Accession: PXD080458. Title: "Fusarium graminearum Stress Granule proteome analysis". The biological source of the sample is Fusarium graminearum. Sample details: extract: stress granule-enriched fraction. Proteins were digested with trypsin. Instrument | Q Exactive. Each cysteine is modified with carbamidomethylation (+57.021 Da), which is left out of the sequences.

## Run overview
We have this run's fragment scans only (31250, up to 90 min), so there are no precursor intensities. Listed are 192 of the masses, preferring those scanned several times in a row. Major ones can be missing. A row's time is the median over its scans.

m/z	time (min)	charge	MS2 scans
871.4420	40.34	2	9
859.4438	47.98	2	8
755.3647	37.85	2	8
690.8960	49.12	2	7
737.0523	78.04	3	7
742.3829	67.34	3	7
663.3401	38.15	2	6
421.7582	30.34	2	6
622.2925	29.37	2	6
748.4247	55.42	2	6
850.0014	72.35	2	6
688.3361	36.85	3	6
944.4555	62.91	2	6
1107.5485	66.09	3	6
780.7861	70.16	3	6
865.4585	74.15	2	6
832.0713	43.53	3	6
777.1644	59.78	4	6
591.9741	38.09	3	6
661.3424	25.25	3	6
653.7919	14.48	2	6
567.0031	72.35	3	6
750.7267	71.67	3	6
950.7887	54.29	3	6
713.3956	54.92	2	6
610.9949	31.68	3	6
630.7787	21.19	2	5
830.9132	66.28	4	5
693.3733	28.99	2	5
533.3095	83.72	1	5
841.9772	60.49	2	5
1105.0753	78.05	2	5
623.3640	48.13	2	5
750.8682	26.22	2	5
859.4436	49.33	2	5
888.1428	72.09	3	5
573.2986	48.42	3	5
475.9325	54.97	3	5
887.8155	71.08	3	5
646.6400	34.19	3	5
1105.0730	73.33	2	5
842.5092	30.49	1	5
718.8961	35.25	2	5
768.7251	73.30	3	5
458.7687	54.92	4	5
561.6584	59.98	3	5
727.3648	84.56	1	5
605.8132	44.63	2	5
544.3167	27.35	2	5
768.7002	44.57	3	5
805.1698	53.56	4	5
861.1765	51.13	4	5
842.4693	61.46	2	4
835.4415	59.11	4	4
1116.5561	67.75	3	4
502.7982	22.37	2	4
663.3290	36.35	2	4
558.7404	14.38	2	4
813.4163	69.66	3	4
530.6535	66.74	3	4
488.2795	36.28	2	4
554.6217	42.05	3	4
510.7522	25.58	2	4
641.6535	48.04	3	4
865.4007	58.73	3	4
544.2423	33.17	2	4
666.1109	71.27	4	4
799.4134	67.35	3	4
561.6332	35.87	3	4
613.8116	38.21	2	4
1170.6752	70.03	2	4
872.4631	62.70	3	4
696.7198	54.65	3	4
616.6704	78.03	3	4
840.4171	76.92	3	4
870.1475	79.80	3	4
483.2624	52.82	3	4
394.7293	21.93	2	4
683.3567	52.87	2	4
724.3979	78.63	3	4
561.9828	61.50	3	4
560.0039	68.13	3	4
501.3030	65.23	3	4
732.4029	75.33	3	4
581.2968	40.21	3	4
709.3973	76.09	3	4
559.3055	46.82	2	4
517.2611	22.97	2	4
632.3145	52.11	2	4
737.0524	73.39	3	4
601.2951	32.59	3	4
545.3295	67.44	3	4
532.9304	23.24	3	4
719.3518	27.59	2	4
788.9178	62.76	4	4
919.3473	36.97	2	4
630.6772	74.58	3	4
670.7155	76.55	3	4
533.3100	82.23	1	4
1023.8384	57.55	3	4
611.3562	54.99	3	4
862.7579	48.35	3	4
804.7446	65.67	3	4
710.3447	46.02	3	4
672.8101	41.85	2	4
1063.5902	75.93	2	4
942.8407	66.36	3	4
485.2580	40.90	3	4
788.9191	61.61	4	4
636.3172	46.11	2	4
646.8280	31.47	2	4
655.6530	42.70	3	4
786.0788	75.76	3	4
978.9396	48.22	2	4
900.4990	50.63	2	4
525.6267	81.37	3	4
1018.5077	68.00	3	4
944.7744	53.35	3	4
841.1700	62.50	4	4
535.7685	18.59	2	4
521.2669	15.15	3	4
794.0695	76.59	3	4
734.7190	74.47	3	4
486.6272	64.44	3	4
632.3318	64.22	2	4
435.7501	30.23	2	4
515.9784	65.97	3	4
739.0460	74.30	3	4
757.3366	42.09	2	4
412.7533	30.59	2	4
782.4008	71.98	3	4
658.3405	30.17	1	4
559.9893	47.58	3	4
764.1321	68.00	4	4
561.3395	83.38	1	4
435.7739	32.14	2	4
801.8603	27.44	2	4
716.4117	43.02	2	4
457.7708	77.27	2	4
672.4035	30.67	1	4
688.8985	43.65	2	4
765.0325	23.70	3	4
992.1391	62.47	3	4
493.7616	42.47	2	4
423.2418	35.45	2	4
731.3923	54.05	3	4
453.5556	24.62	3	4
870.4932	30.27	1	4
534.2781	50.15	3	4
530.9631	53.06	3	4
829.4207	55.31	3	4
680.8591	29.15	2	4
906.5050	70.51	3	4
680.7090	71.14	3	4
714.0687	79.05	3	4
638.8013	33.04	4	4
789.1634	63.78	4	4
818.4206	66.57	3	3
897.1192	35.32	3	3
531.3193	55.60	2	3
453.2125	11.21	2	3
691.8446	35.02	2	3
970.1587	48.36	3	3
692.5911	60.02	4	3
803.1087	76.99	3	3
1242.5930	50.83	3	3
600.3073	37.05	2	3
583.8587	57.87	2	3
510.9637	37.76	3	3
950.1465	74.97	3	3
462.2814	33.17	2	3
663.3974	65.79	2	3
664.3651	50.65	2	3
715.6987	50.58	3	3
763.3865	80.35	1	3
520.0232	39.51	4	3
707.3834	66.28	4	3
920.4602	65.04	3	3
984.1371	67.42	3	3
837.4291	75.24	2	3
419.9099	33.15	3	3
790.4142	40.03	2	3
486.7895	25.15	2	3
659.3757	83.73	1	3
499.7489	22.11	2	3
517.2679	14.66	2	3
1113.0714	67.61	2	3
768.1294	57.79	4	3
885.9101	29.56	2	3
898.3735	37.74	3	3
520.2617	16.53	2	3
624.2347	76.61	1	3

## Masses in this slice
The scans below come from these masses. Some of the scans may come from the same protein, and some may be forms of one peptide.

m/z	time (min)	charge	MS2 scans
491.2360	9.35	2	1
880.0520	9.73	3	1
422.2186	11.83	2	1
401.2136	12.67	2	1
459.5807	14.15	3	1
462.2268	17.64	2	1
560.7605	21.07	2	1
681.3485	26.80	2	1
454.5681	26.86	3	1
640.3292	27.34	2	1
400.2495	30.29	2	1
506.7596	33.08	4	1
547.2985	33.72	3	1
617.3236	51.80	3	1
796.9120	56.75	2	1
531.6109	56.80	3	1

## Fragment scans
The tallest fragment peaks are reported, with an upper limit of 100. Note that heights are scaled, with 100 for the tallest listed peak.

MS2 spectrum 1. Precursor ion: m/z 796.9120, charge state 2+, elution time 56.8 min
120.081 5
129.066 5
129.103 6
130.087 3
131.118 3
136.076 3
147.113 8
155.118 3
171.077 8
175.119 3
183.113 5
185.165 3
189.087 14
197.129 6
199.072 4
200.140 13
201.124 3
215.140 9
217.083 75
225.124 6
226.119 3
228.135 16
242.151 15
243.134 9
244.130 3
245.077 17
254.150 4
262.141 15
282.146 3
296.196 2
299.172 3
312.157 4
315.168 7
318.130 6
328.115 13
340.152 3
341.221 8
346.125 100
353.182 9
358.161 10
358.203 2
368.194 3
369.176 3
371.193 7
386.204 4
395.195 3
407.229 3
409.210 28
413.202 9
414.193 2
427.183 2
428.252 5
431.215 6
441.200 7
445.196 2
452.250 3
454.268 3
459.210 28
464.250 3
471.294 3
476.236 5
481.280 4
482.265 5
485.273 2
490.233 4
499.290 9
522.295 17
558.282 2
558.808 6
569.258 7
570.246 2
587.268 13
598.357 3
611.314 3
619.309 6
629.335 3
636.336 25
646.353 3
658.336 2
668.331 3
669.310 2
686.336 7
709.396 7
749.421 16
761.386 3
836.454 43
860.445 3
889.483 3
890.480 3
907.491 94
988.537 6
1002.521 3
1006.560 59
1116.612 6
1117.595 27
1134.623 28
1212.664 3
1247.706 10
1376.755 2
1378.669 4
Identified fragments: y1 = 147.113 | y2 = 262.141 | y3 = 409.210 | y4 = 522.295 | y5 = 636.336 | y6 = 749.421 | y7 = 836.454 | y8 = 907.491 | y9 = 1006.560 | y10 = 1134.623 | y11 = 1247.706 | y12 = 1376.755 | b2 = 217.083 | b3 = 346.125 | b4 = 459.210 | b5 = 587.268 | b6 = 686.336 | y1-H2O = 129.103 | y1-NH3 = 130.087 | y2-H2O = 244.130 | y5-NH3 = 619.309 | y8-H2O = 889.483 | y10-H2O = 1116.612 | y10-NH3 = 1117.595 | y10-H2O++ = 558.808 | b2-H2O = 199.072 | b3-H2O = 328.115 | b4-H2O = 441.200 | b5-H2O = 569.258 | b5-NH3 = 570.246 | b6-H2O = 668.331 | b6-NH3 = 669.310 | a2 = 189.087 | a3 = 318.130 | a4 = 431.215 | internal SL-H2O = 183.113 | internal QV-CO = 200.140 | internal SL = 201.124 | internal EL-CO = 215.140 | internal EL-H2O = 225.124 | internal QV = 228.135 | internal LQ = 242.151 | internal EL = 243.134 | internal DE = 245.077 | internal QVA = 299.172 | internal SLN = 315.168 | internal DEL-H2O = 340.152 | internal LQV = 341.221 | internal ELQ-H2O = 353.182 | internal DEL = 358.161 | internal ELQ = 371.193 | internal QVAS = 386.204 | internal SLNL = 428.252 | internal NLFD = 490.233 | immonium F = 120.081 | y8-H2O M+1 = 890.480
Top hit: TDELQVASLNLFDK 99%
Protein: Iron-sulfur cluster biogenesis chaperone, mitochondrial (FUG_LOCUS356128, A0A2H3G1T1, Gibberella zeae)

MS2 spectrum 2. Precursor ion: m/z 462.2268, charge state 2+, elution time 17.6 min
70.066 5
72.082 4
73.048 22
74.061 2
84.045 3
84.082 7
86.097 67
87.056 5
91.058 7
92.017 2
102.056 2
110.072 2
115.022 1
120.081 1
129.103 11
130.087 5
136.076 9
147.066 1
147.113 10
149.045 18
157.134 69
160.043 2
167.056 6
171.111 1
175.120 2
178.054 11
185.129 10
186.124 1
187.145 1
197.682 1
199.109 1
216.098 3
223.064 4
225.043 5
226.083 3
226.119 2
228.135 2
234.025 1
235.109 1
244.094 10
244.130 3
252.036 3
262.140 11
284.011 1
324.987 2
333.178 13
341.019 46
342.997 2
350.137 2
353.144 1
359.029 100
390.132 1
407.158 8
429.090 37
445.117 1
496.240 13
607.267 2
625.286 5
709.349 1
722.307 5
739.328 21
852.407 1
Identified fragments: y1 = 147.113 | y2 = 262.140 | y3 = 333.178 | y4 = 496.240 | y5 = 625.286 | y6 = 739.328 | y7 = 852.407 | b2 = 185.129 | y1-H2O = 129.103 | y1-NH3 = 130.087 | y2-H2O = 244.130 | y6-NH3 = 722.307 | a2 = 157.134 | internal NE-CO = 216.098 | internal NE-H2O = 226.083 | internal LN = 228.135 | internal YA = 235.109 | internal NE = 244.094 | internal YAD = 350.137 | internal NEY = 407.158 | immonium E-H2O = 84.045 | immonium K-NH3 = 84.082 | immonium L/I = 86.097 | immonium N = 87.056 | immonium E = 102.056 | immonium Y = 136.076
Top hit: ALNEYADK 99%
Protein: Iron-sulfur cluster biogenesis chaperone, mitochondrial (FUG_LOCUS356128, A0A2H3G1T1, Gibberella zeae)

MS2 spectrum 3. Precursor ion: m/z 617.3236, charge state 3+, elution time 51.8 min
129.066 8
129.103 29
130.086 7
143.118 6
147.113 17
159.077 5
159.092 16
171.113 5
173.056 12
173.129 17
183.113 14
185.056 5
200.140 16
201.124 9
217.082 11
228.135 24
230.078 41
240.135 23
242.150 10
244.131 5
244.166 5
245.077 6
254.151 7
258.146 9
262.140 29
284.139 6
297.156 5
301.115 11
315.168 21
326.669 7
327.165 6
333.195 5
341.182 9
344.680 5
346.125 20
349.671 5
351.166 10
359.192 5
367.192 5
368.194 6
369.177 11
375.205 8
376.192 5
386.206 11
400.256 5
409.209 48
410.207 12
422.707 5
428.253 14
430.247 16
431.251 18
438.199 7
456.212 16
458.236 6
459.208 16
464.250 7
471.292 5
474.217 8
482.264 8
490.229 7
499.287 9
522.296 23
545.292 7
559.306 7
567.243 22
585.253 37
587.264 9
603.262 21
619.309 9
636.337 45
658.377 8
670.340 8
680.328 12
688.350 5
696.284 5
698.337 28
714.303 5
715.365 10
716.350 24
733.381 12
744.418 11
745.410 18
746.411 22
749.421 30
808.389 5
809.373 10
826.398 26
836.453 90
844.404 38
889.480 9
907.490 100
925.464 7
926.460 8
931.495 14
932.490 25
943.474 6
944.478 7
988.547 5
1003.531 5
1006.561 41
Relative to scan 1, the neutral mass is about 257.14 Da heavier. Shared peaks include that scan's y2, y3, y4, y5, y6, y7, y8 and y9. Shifted by that mass: scan 1's b2 to 474.217 (b4 here), b3 to 603.262 (b5 here), b4 to 716.350 (b6 here), b5 to 844.404 (b7 here), b6 to 943.474 (b8 here).
Identified fragments: y1 = 147.113 | y2 = 262.140 | y3 = 409.209 | y4 = 522.296 | y5 = 636.337 | y6 = 749.421 | y7 = 836.453 | y8 = 907.490 | y9 = 1006.561 | b2 = 258.146 | b3 = 359.192 | b4 = 474.217 | b5 = 603.262 | b6 = 716.350 | b7 = 844.404 | b7++ = 422.707 | b8 = 943.474 | y1-H2O = 129.103 | y1-NH3 = 130.086 | y2-H2O = 244.131 | y5-NH3 = 619.309 | y8-H2O = 889.480 | y9-H2O = 988.547 | y10-NH3++ = 559.306 | b2-H2O = 240.135 | b3-H2O = 341.182 | b4-H2O = 456.212 | b5-H2O = 585.253 | b6-H2O = 698.337 | b6-H2O++ = 349.671 | b7-H2O = 826.398 | b8-H2O = 925.464 | a6 = 688.350 | internal VA-CO = 143.118 | internal AS = 159.077 | internal VA = 171.113 | internal SL-CO = 173.129 | internal SL-H2O = 183.113 | internal QV-CO = 200.140 | internal SL = 201.124 | internal TD = 217.082 | internal QV = 228.135 | internal LQ = 242.150 | internal DE = 245.077 | internal SLN-H2O = 297.156 | internal SLN = 315.168 | internal TDE = 346.125 | internal NLF = 375.205 | internal QVAS = 386.206 | internal SLNL = 428.253 | internal TDEL = 459.208 | internal NLFD = 490.229 | b8-H2O M+1 = 926.460
Top hit: EKTDELQVASLNLFDK 99%
Protein: Iron-sulfur cluster biogenesis chaperone, mitochondrial (FUG_LOCUS356128, A0A2H3G1T1, Gibberella zeae)

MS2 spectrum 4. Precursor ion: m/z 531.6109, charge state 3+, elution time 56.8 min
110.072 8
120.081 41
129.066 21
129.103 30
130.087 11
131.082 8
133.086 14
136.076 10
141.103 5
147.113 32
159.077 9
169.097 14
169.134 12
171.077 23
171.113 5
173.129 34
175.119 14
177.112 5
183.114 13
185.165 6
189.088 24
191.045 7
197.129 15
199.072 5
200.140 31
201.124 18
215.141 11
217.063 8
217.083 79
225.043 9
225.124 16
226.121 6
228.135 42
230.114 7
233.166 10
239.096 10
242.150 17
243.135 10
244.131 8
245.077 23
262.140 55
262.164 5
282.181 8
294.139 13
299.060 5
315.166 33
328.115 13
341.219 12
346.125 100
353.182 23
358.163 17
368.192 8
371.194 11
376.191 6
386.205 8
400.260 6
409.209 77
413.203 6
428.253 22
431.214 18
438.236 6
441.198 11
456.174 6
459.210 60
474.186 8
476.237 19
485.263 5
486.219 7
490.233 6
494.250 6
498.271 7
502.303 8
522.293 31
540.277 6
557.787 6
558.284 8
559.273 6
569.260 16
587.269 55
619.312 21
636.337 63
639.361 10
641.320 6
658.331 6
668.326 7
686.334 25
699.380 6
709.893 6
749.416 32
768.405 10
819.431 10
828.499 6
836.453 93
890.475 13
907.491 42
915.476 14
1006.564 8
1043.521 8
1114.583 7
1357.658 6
Same neutral mass as scan 1, in a different charge state and at about the same time. The peaks in common include that scan's y2, y3, y4, y5, y6, y7, y8 and y9.
Identified fragments: y1 = 147.113 | y2 = 262.140 | y3 = 409.209 | y4 = 522.293 | y5 = 636.337 | y6 = 749.416 | y7 = 836.453 | y8 = 907.491 | y9 = 1006.564 | b2 = 217.083 | b3 = 346.125 | b4 = 459.210 | b5 = 587.269 | b6 = 686.334 | y1-H2O = 129.103 | y1-NH3 = 130.087 | y2-H2O = 244.131 | y5-NH3 = 619.312 | y7-NH3 = 819.431 | b2-H2O = 199.072 | b3-H2O = 328.115 | b4-H2O = 441.198 | b5-H2O = 569.260 | b6-H2O = 668.326 | a2 = 189.088 | a4 = 431.214 | a5 = 559.273 | internal AS-CO = 131.082 | internal AS = 159.077 | internal VA = 171.113 | internal SL-CO = 173.129 | internal SL-H2O = 183.114 | internal QV-CO = 200.140 | internal SL = 201.124 | internal EL-CO = 215.141 | internal EL-H2O = 225.124 | internal QV = 228.135 | internal LQ = 242.150 | internal EL = 243.135 | internal DE = 245.077 | internal SLN = 315.166 | internal LQV = 341.219 | internal ELQ-H2O = 353.182 | internal DEL = 358.163 | internal ELQ = 371.194 | internal LFD = 376.191 | internal QVAS = 386.205 | internal SLNL = 428.253 | internal DELQ = 486.219 | internal NLFD = 490.233 | immonium F = 120.081
Top hit: TDELQVASLNLFDK 99%
Protein: Iron-sulfur cluster biogenesis chaperone, mitochondrial (FUG_LOCUS356128, A0A2H3G1T1, Gibberella zeae)

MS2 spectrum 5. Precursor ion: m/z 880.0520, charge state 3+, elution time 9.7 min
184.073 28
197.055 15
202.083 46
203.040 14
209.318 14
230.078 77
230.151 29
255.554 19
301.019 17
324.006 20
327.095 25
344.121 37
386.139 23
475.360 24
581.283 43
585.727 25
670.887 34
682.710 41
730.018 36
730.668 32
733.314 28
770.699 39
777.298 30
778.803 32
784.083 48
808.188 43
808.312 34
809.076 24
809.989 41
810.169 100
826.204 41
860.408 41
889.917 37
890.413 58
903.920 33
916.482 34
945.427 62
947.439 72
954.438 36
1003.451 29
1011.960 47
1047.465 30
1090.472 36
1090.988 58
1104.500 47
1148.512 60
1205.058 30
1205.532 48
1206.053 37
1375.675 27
Identified fragments: y12 = 1375.675 | y15++ = 860.408 | y16++ = 903.920 | y17++ = 947.439 | y20++ = 1104.500 | b2 = 230.078 | b3 = 344.121 | b3-NH3 = 327.095 | a2 = 202.083
Top hit: NDNSGEQSSSEQSQEGEKKDETKP 90%
Protein: Iron-sulfur cluster biogenesis chaperone, mitochondrial (FUG_LOCUS356128, A0A2H3G1T1, Gibberella zeae)

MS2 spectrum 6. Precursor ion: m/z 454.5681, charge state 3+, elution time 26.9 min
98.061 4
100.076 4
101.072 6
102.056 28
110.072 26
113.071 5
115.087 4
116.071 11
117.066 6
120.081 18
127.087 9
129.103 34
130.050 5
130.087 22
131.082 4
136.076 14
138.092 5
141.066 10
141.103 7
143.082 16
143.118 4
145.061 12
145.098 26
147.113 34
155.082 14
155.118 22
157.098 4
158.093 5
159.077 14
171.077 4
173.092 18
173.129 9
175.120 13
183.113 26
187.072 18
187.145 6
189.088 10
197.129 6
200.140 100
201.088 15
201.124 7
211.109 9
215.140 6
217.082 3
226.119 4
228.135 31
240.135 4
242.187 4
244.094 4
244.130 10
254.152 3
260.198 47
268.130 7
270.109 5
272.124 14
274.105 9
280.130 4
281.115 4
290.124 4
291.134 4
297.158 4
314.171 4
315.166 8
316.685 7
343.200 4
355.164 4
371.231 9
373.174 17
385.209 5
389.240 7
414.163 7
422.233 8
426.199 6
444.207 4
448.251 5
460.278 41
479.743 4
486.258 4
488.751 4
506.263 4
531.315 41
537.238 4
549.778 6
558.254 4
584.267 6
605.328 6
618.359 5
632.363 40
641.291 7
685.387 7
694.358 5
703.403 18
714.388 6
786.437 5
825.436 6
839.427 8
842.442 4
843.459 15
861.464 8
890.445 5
Identified fragments: y1 = 147.113 | y2 = 260.198 | y3 = 389.240 | y4 = 460.278 | y5 = 531.315 | y6 = 632.363 | y6++ = 316.685 | y7 = 703.403 | y9 = 861.464 | b2 = 228.135 | b3 = 315.166 | b6 = 558.254 | y1-H2O = 129.103 | y1-NH3 = 130.087 | y2-H2O = 242.187 | y3-H2O = 371.231 | y7-H2O = 685.387 | y7-H2O++ = 343.200 | y8-H2O = 786.437 | y9-H2O = 843.459 | y9-H2O++ = 422.233 | b2-NH3 = 211.109 | b3-H2O = 297.158 | b4-NH3 = 355.164 | b7-H2O = 641.291 | a2 = 200.140 | internal AA-CO = 115.087 | internal SG-CO = 117.066 | internal GT-CO = 131.082 | internal GT-H2O = 141.066 | internal AA = 143.082 | internal SG = 145.061 | internal TA-CO = 145.098 | internal TA-H2O = 155.082 | internal GT = 159.077 | internal TA = 173.092 | internal LS-CO = 173.129 | internal LS-H2O = 183.113 | internal GE = 187.072 | internal AE = 201.088 | internal LS = 201.124 | internal ATA-H2O = 226.119 | internal GEG = 244.094 | internal ATA = 244.130 | internal AAE = 272.124 | internal SGE = 274.105 | internal AEI = 314.171 | internal TAAE = 373.174 | internal AAEI = 385.209 | immonium E = 102.056
Top hit: NLSGEGTATAAEIK 99%
Protein: Iron-sulfur cluster biogenesis chaperone, mitochondrial (FUG_LOCUS356128, A0A2H3G1T1, Gibberella zeae)

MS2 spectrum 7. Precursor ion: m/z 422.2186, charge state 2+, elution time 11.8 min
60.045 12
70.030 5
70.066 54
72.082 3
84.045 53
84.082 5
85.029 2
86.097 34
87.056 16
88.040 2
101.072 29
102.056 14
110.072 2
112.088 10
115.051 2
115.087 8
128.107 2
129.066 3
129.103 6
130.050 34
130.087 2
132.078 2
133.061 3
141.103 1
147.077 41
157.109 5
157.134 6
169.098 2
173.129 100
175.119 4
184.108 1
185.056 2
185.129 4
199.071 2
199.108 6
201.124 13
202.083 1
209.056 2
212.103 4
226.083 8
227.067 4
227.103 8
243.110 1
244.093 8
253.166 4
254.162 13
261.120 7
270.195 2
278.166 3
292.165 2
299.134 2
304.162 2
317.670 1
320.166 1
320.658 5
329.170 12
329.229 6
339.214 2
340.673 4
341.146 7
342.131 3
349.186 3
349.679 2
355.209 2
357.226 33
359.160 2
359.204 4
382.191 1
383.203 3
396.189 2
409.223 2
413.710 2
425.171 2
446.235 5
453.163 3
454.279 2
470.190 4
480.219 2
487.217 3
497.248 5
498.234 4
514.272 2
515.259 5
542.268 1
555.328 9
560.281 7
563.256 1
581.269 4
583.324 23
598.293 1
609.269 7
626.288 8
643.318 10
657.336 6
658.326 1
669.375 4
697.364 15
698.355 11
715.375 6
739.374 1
Identified fragments: y1 = 175.119 | b2 = 212.103 | b3 = 341.146 | b4 = 470.190 | y1-H2O = 157.109 | y3-NH3 = 357.226 | b4-NH3 = 453.163 | a1 = 87.056 | a2 = 184.108 | precursor-NH3++ = 413.710 | immonium P = 70.066 | immonium E-H2O = 84.045 | immonium K-NH3 = 84.082 | immonium E = 102.056 | immonium R-NH3 = 112.088
Top hit: NPEEKAR 40%
Protein: Uncharacterized protein (MDCFG202_LOCUS137453, A0A2H3GDB8, Gibberella zeae), if the peptide is right
Likely interfering peptide: IAPNSPSR, 2+, precursor 421.23. Ions: b2 = 185.129 | y3 = 359.204 | y4 = 446.235 | y5 = 560.281 | y6 = 657.336

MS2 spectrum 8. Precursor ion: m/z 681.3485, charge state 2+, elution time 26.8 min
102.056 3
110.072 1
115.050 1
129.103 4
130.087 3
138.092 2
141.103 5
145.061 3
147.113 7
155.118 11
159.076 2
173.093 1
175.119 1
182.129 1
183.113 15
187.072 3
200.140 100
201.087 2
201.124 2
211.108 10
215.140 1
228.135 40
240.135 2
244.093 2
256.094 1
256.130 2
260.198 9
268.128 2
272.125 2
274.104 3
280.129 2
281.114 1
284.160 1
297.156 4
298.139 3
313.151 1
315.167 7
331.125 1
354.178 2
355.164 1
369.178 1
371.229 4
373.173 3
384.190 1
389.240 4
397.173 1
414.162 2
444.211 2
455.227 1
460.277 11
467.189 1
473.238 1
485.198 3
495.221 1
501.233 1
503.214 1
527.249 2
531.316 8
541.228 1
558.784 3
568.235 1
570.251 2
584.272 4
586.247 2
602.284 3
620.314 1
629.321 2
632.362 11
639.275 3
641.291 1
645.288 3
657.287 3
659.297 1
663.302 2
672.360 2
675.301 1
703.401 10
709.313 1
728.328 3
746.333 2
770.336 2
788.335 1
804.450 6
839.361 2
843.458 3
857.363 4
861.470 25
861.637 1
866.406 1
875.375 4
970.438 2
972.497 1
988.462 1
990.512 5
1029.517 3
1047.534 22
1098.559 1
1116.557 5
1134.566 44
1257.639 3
Same neutral mass as scan 6, at another charge and at about the same time. Shared peaks include that scan's y1, y2, y3, y4, y5, y6, y7 and y9.
Identified fragments: y1 = 147.113 | y2 = 260.198 | y3 = 389.240 | y4 = 460.277 | y5 = 531.316 | y6 = 632.362 | y7 = 703.401 | y8 = 804.450 | y9 = 861.470 | y10 = 990.512 | y11 = 1047.534 | y12 = 1134.566 | b2 = 228.135 | b3 = 315.167 | b5 = 501.233 | b7 = 659.297 | y1-H2O = 129.103 | y1-NH3 = 130.087 | y3-H2O = 371.229 | y9-H2O = 843.458 | y10-H2O = 972.497 | y11-H2O = 1029.517 | y12-H2O = 1116.557 | y12-H2O++ = 558.784 | b2-NH3 = 211.108 | b3-H2O = 297.156 | b3-NH3 = 298.139 | b4-H2O = 354.178 | b4-NH3 = 355.164 | b6-NH3 = 541.228 | b7-H2O = 641.291 | a2 = 200.140 | a5 = 473.238 | internal SG = 145.061 | internal GT = 159.076 | internal TA = 173.093 | internal LS-H2O = 183.113 | internal GE = 187.072 | internal AE = 201.087 | internal LS = 201.124 | internal GEG = 244.093 | internal SGE-H2O = 256.094 | internal AAE = 272.125 | internal SGE = 274.104 | internal SGEG = 331.125 | internal TAAE = 373.173 | immonium E = 102.056
Top hit: NLSGEGTATAAEIK 99%
Protein: Iron-sulfur cluster biogenesis chaperone, mitochondrial (FUG_LOCUS356128, A0A2H3G1T1, Gibberella zeae)

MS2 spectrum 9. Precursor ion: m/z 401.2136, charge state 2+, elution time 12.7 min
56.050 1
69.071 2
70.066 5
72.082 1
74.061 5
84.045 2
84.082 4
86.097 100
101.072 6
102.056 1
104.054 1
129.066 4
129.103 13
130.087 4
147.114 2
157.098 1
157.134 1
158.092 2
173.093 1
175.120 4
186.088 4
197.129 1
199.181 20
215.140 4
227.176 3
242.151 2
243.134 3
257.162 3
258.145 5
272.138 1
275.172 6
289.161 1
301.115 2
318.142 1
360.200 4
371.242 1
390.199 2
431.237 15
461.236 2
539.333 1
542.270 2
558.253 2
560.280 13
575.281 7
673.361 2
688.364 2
Identified fragments: y1 = 175.120 | y2 = 289.161 | y3 = 360.200 | y4 = 431.237 | y5 = 560.280 | y6 = 673.361 | b2 = 129.066 | b3 = 242.151 | y1-NH3 = 158.092 | y2-NH3 = 272.138 | y5-H2O = 542.270 | a2 = 101.072 | internal AN = 186.088 | internal IE-CO = 215.140 | internal IE = 243.134 | immonium E-H2O = 84.045 | immonium L/I = 86.097 | immonium E = 102.056
Top hit: GAIEAANR 99%
Protein: Iron-sulfur cluster biogenesis chaperone, mitochondrial (FUG_LOCUS356128, A0A2H3G1T1, Gibberella zeae)
Likely interfering peptide: IINADQK, 2+, precursor 401.23. Ions: y1 = 147.114 | b2 = 227.176 | y2 = 275.172 | y3 = 390.199 | y4 = 461.236 | y5 = 575.281 | y6 = 688.364

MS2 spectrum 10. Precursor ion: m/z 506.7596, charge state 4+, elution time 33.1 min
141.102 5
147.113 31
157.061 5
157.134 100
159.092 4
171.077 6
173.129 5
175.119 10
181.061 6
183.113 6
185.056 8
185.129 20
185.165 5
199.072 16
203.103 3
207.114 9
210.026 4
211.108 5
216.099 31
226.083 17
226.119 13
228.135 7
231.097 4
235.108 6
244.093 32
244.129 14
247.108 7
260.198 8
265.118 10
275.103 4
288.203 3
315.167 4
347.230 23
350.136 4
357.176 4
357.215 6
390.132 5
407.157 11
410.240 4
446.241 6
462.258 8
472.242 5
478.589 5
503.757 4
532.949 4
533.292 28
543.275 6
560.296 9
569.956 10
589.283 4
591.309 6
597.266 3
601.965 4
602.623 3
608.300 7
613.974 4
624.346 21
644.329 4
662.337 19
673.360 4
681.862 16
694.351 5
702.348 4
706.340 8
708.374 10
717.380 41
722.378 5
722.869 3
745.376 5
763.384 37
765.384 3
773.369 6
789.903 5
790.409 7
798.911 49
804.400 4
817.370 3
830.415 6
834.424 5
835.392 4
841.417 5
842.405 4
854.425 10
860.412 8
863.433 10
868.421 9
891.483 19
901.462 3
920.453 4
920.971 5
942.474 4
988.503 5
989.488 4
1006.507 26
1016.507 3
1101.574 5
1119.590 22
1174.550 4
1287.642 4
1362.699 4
Identified fragments: y1 = 147.113 | y2 = 260.198 | y3 = 347.230 | y4 = 462.258 | y5 = 533.292 | y6 = 662.337 | y7 = 763.384 | y8 = 891.483 | y8++ = 446.241 | y9 = 1006.507 | y9++ = 503.757 | y10 = 1119.590 | y10++ = 560.296 | y11++ = 624.346 | y12++ = 681.862 | y13++ = 717.380 | y13+++ = 478.589 | y14++ = 798.911 | y15++ = 863.433 | y16++ = 920.453 | y16+++ = 613.974 | b2 = 185.129 | b12 = 1362.699 | y6-H2O = 644.329 | y7-H2O = 745.376 | y9-H2O = 988.503 | y9-NH3 = 989.488 | y10-H2O = 1101.574 | y13-H2O++ = 708.374 | y14-H2O++ = 789.903 | y15-H2O++ = 854.425 | a2 = 157.134 | internal TE-CO = 203.103 | internal YA-CO = 207.114 | internal NE-CO = 216.099 | internal NE-H2O = 226.083 | internal LN = 228.135 | internal TE = 231.097 | internal YA = 235.108 | internal NE = 244.093 | internal DK = 244.129 | internal ADK = 315.167 | internal YAD = 350.136 | internal LNE = 357.176 | internal DKL = 357.215 | internal NEY = 407.157 | internal DKLD = 472.242 | y14-H2O++ M+1 = 790.409
Top hit: ALNEYADKLDKTEADSIK 99%
Protein: Iron-sulfur cluster biogenesis chaperone, mitochondrial (FUG_LOCUS356128, A0A2H3G1T1, Gibberella zeae)

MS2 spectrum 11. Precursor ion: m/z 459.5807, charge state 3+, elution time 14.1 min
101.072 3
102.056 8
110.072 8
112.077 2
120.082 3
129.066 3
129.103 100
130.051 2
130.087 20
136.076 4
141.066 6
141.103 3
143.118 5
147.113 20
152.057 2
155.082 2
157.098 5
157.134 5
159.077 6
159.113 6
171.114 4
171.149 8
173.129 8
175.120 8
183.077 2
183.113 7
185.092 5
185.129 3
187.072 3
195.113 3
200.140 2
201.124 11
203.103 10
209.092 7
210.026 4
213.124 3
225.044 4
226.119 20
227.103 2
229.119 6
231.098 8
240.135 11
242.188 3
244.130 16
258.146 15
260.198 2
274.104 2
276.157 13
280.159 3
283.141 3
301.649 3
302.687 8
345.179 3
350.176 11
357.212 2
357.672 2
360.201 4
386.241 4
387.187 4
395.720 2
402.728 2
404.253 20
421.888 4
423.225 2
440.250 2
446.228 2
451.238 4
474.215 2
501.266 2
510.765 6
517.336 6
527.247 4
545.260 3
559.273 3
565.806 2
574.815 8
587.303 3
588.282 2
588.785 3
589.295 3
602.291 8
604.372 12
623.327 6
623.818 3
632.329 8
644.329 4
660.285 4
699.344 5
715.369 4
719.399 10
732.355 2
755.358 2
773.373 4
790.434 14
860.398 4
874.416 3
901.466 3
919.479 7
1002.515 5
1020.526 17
Identified fragments: y1 = 147.113 | y2 = 276.157 | y3 = 404.253 | y4 = 517.336 | y5 = 604.372 | y5++ = 302.687 | y6 = 719.399 | y6++ = 360.201 | y7 = 790.434 | y7++ = 395.720 | y8 = 919.479 | y9 = 1020.526 | y9++ = 510.765 | y10++ = 574.815 | y11++ = 632.329 | y11+++ = 421.888 | b2 = 229.119 | b3 = 357.212 | b5 = 587.303 | b7 = 773.373 | b7++ = 387.187 | b8 = 860.398 | y1-H2O = 129.103 | y1-NH3 = 130.087 | y2-H2O = 258.146 | y3-H2O = 386.241 | y8-H2O = 901.466 | y8-H2O++ = 451.238 | y9-H2O = 1002.515 | y10-H2O++ = 565.806 | y11-H2O++ = 623.327 | y11-NH3++ = 623.818 | b4-H2O = 440.250 | b7-H2O = 755.358 | a2 = 201.124 | internal ADS = 274.104 | internal DKT = 345.179 | immonium E = 102.056
Top hit: LDKTEADSIKEK 99%
Protein: Iron-sulfur cluster biogenesis chaperone, mitochondrial (FUG_LOCUS356128, A0A2H3G1T1, Gibberella zeae)

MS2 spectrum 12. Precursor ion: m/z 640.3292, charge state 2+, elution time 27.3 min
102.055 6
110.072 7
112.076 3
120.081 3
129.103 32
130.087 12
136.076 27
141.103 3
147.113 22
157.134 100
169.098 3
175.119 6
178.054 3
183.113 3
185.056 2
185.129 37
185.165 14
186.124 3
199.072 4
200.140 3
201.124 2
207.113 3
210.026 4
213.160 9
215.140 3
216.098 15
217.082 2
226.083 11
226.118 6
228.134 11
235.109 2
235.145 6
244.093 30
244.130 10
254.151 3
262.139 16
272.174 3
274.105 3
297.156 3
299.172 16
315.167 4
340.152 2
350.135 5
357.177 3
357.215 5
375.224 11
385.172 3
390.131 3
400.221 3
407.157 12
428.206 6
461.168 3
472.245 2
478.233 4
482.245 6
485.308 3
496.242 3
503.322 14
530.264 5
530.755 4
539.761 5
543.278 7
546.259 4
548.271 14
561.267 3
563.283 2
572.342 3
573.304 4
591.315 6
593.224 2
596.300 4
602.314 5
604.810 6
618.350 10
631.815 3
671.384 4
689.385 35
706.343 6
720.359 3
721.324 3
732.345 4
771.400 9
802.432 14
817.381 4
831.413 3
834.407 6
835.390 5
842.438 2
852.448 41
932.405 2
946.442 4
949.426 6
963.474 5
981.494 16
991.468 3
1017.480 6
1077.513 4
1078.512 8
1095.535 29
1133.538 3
Against scan 2, the neutral mass is about 356.20 Da heavier. Shared peaks include scan 2's b2, y1 and y2. Moved by the same mass: scan 2's y3 to 689.385 (y6 here), y4 to 852.448 (y7 here), y5 to 981.494 (y8 here), y6 to 1095.535 (y9 here).
Identified fragments: y1 = 147.113 | y2 = 262.139 | y3 = 375.224 | y4 = 503.322 | y5 = 618.350 | y6 = 689.385 | y7 = 852.448 | y8 = 981.494 | y9 = 1095.535 | y9++ = 548.271 | y10++ = 604.810 | b2 = 185.129 | b3 = 299.172 | y1-H2O = 129.103 | y1-NH3 = 130.087 | y2-H2O = 244.130 | y3-H2O = 357.215 | y4-H2O = 485.308 | y8-H2O = 963.474 | y8-H2O++ = 482.245 | y9-NH3 = 1078.512 | y9-NH3++ = 539.761 | y10-NH3++ = 596.300 | a2 = 157.134 | precursor-NH3++ = 631.815 | internal LN-CO = 200.140 | internal YA-CO = 207.113 | internal NE-CO = 216.098 | internal NE-H2O = 226.083 | internal LN = 228.134 | internal YA = 235.109 | internal NE = 244.093 | internal ADK = 315.167 | internal YAD = 350.135 | internal LNE = 357.177 | internal NEY = 407.157 | internal DKLD = 472.245 | internal YADK = 478.233 | immonium E = 102.055 | immonium Y = 136.076
Top hit: ALNEYADKLDK 99%
Protein: Iron-sulfur cluster biogenesis chaperone, mitochondrial (FUG_LOCUS356128, A0A2H3G1T1, Gibberella zeae)
Likely interfering peptide: VYADVNQSMPR, 2+, precursor 640.31. Ions: y1 = 175.119 | y2 = 272.174 | y6 = 732.345 | y7 = 831.413 | y8 = 946.442 | y9 = 1017.480

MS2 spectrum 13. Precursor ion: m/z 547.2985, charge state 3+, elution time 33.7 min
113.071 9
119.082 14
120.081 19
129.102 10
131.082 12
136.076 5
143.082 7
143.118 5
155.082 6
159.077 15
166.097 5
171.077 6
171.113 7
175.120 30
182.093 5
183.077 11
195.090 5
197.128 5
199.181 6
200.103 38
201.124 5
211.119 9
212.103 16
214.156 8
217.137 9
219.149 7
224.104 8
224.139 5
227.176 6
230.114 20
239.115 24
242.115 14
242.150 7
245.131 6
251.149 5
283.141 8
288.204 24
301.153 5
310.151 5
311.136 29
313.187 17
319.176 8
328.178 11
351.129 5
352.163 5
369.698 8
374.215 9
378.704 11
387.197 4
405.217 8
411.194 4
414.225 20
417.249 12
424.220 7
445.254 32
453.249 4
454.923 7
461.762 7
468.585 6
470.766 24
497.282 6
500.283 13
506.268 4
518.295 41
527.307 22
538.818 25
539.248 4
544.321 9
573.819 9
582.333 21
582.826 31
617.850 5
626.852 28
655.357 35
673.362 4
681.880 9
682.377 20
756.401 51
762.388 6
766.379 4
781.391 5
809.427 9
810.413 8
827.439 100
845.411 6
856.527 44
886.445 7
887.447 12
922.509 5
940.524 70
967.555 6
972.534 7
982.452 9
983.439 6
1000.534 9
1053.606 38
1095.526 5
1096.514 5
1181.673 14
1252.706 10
Identified fragments: y1 = 175.120 | y3 = 417.249 | y4 = 518.295 | y5 = 655.357 | y5++ = 328.178 | y6 = 756.401 | y6++ = 378.704 | y7 = 827.439 | y7++ = 414.225 | y8 = 940.524 | y8++ = 470.766 | y9 = 1053.606 | y9++ = 527.307 | y10 = 1181.673 | y11 = 1252.706 | y11++ = 626.852 | b2 = 159.077 | y4-H2O = 500.283 | y5-H2O++ = 319.176 | y6-H2O++ = 369.698 | y7-H2O = 809.427 | y7-NH3 = 810.413 | y7-H2O++ = 405.217 | y8-H2O = 922.509 | y8-H2O++ = 461.762 | y10-H2O++ = 582.333 | y10-NH3++ = 582.826 | y11-H2O++ = 617.850 | y12-H2O++ = 681.880 | y12-NH3++ = 682.377 | b3-H2O = 242.115 | a2 = 131.082 | internal LL-CO = 199.181 | internal QA = 200.103 | internal TH-CO = 211.119 | internal TQ-H2O = 212.103 | internal LL = 227.176 | internal TQ = 230.114 | internal TH = 239.115 | internal TQA-H2O = 283.141 | internal TQA = 301.153 | internal ATH = 310.151 | internal AQL = 313.187 | internal THTL = 453.249
Top hit: ASTQAQLLATHTLER 99%
Protein: Cx9C motif-containing protein 4, mitochondrial (MDCFG202_LOCUS249900, A0A9N8RD57, Gibberella zeae)
Likely interfering peptide: AGICHLASGDLVAAQR, 3+, precursor 546.95. Ions: b3 = 242.150 | y3 = 374.215 | y4 = 445.254 | y5 = 544.321 | b11 = 1095.526

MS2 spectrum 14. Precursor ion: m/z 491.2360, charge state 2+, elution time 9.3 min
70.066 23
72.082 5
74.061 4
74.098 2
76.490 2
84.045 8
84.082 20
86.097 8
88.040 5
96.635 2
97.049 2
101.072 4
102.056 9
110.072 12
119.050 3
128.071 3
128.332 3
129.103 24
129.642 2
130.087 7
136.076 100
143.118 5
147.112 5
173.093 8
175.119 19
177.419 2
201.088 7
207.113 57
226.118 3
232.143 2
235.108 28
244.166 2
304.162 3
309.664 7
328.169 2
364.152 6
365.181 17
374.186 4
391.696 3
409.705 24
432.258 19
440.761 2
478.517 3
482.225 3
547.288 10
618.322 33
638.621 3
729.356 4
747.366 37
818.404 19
Identified fragments: y1 = 175.119 | y2 = 304.162 | y3 = 432.258 | y4 = 547.288 | y5 = 618.322 | y5++ = 309.664 | y6 = 747.366 | y6++ = 374.186 | y7 = 818.404 | y7++ = 409.705 | b2 = 235.108 | b3 = 364.152 | y6-H2O = 729.356 | y6-H2O++ = 365.181 | a2 = 207.113 | internal AE-CO = 173.093 | internal AE = 201.088 | immonium E-H2O = 84.045 | immonium K-NH3 = 84.082 | immonium D = 88.040 | immonium E = 102.056 | immonium Y = 136.076
Top hit: YAEADKER 99%
Protein: Iron-sulfur cluster biogenesis chaperone, mitochondrial (FUG_LOCUS356128, A0A2H3G1T1, Gibberella zeae)

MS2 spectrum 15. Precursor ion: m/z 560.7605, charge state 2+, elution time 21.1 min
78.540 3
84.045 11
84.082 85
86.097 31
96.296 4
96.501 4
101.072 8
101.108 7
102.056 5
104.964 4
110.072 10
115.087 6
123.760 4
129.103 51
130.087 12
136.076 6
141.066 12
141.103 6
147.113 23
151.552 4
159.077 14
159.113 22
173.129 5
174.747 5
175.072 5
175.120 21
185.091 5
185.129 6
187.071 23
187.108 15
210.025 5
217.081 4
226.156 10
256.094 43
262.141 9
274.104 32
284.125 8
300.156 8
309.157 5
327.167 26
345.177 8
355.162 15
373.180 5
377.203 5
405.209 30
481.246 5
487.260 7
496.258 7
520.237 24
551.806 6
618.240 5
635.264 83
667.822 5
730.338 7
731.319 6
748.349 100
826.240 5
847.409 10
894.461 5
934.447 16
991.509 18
Identified fragments: y1 = 175.120 | y3 = 405.209 | y4 = 520.237 | y5 = 635.264 | y6 = 748.349 | y7 = 847.409 | y8 = 934.447 | b2 = 187.071 | b3 = 274.104 | y5-NH3 = 618.240 | y6-H2O = 730.338 | y6-NH3 = 731.319 | b3-H2O = 256.094 | b4-H2O = 355.162 | a2 = 159.077 | internal SV-CO = 159.113 | internal SV = 187.108 | internal DT = 217.081 | immonium E-H2O = 84.045 | immonium L/I = 86.097 | immonium E = 102.056
Top hit: ADSVLN(deam)DTER 99%
Protein: Iron-sulfur cluster biogenesis chaperone, mitochondrial (FUG_LOCUS356128, A0A2H3G1T1, Gibberella zeae)

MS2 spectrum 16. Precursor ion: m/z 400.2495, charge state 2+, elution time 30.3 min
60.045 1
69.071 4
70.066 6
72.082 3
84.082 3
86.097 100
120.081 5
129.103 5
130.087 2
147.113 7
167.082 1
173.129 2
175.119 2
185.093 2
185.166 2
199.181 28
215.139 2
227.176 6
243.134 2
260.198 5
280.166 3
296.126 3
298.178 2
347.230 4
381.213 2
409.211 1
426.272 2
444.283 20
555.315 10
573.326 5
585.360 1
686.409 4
Identified fragments: y1 = 147.113 | y2 = 260.198 | y5 = 573.326 | y6 = 686.409 | b2 = 227.176 | y1-H2O = 129.103 | y1-NH3 = 130.087 | y5-H2O = 555.315 | a2 = 199.181 | internal SP-H2O = 167.082 | internal SP = 185.093 | internal EI-CO = 215.139 | internal EI = 243.134 | internal ISP-H2O = 280.166 | internal ISP = 298.178 | immonium S = 60.045 | immonium P = 70.066 | immonium K-NH3 = 84.082 | immonium L/I = 86.097
Top hit: LISPEIK 65%
Protein: Uncharacterized protein (MDCFG202_LOCUS137453, A0A2H3GDB8, Gibberella zeae), if the peptide is right

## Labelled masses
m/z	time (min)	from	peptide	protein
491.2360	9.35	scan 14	YAEADKER	Iron-sulfur cluster biogenesis chaperone, mitochondrial (A0A2H3G1T1)
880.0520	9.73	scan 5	NDNSGEQSSSEQSQEGEKKDETKP	Iron-sulfur cluster biogenesis chaperone, mitochondrial (A0A2H3G1T1)
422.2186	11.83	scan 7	NPEEKAR (only a guess)	Uncharacterized protein (A0A2H3GDB8), if the peptide is right
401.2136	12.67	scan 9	GAIEAANR	Iron-sulfur cluster biogenesis chaperone, mitochondrial (A0A2H3G1T1)
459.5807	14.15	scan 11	LDKTEADSIKEK	Iron-sulfur cluster biogenesis chaperone, mitochondrial (A0A2H3G1T1)
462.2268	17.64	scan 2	ALNEYADK	Iron-sulfur cluster biogenesis chaperone, mitochondrial (A0A2H3G1T1)
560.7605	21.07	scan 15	ADSVLN(deam)DTER	Iron-sulfur cluster biogenesis chaperone, mitochondrial (A0A2H3G1T1)
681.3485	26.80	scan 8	NLSGEGTATAAEIK	Iron-sulfur cluster biogenesis chaperone, mitochondrial (A0A2H3G1T1)
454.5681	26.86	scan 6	NLSGEGTATAAEIK	Iron-sulfur cluster biogenesis chaperone, mitochondrial (A0A2H3G1T1)
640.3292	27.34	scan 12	ALNEYADKLDK	Iron-sulfur cluster biogenesis chaperone, mitochondrial (A0A2H3G1T1)
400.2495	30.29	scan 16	LISPEIK (uncertain)	Uncharacterized protein (A0A2H3GDB8), if the peptide is right
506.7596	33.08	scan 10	ALNEYADKLDKTEADSIK	Iron-sulfur cluster biogenesis chaperone, mitochondrial (A0A2H3G1T1)
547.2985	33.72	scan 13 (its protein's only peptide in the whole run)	ASTQAQLLATHTLER	Cx9C motif-containing protein 4, mitochondrial (A0A9N8RD57) (rests on one peptide)
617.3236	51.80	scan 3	EKTDELQVASLNLFDK	Iron-sulfur cluster biogenesis chaperone, mitochondrial (A0A2H3G1T1)
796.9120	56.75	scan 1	TDELQVASLNLFDK	Iron-sulfur cluster biogenesis chaperone, mitochondrial (A0A2H3G1T1)
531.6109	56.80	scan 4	TDELQVASLNLFDK	Iron-sulfur cluster biogenesis chaperone, mitochondrial (A0A2H3G1T1)

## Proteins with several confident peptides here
- Scans 1, 2, 3, 4, 5, 6, 8, 9, 10, 11, 12, 14 and 15: 11 peptides of Iron-sulfur cluster biogenesis chaperone, mitochondrial (FUG_LOCUS356128, A0A2H3G1T1, Gibberella zeae). These scans cover residues 561-568, 570-607, 618-647 and 653-676 of its 676 residues.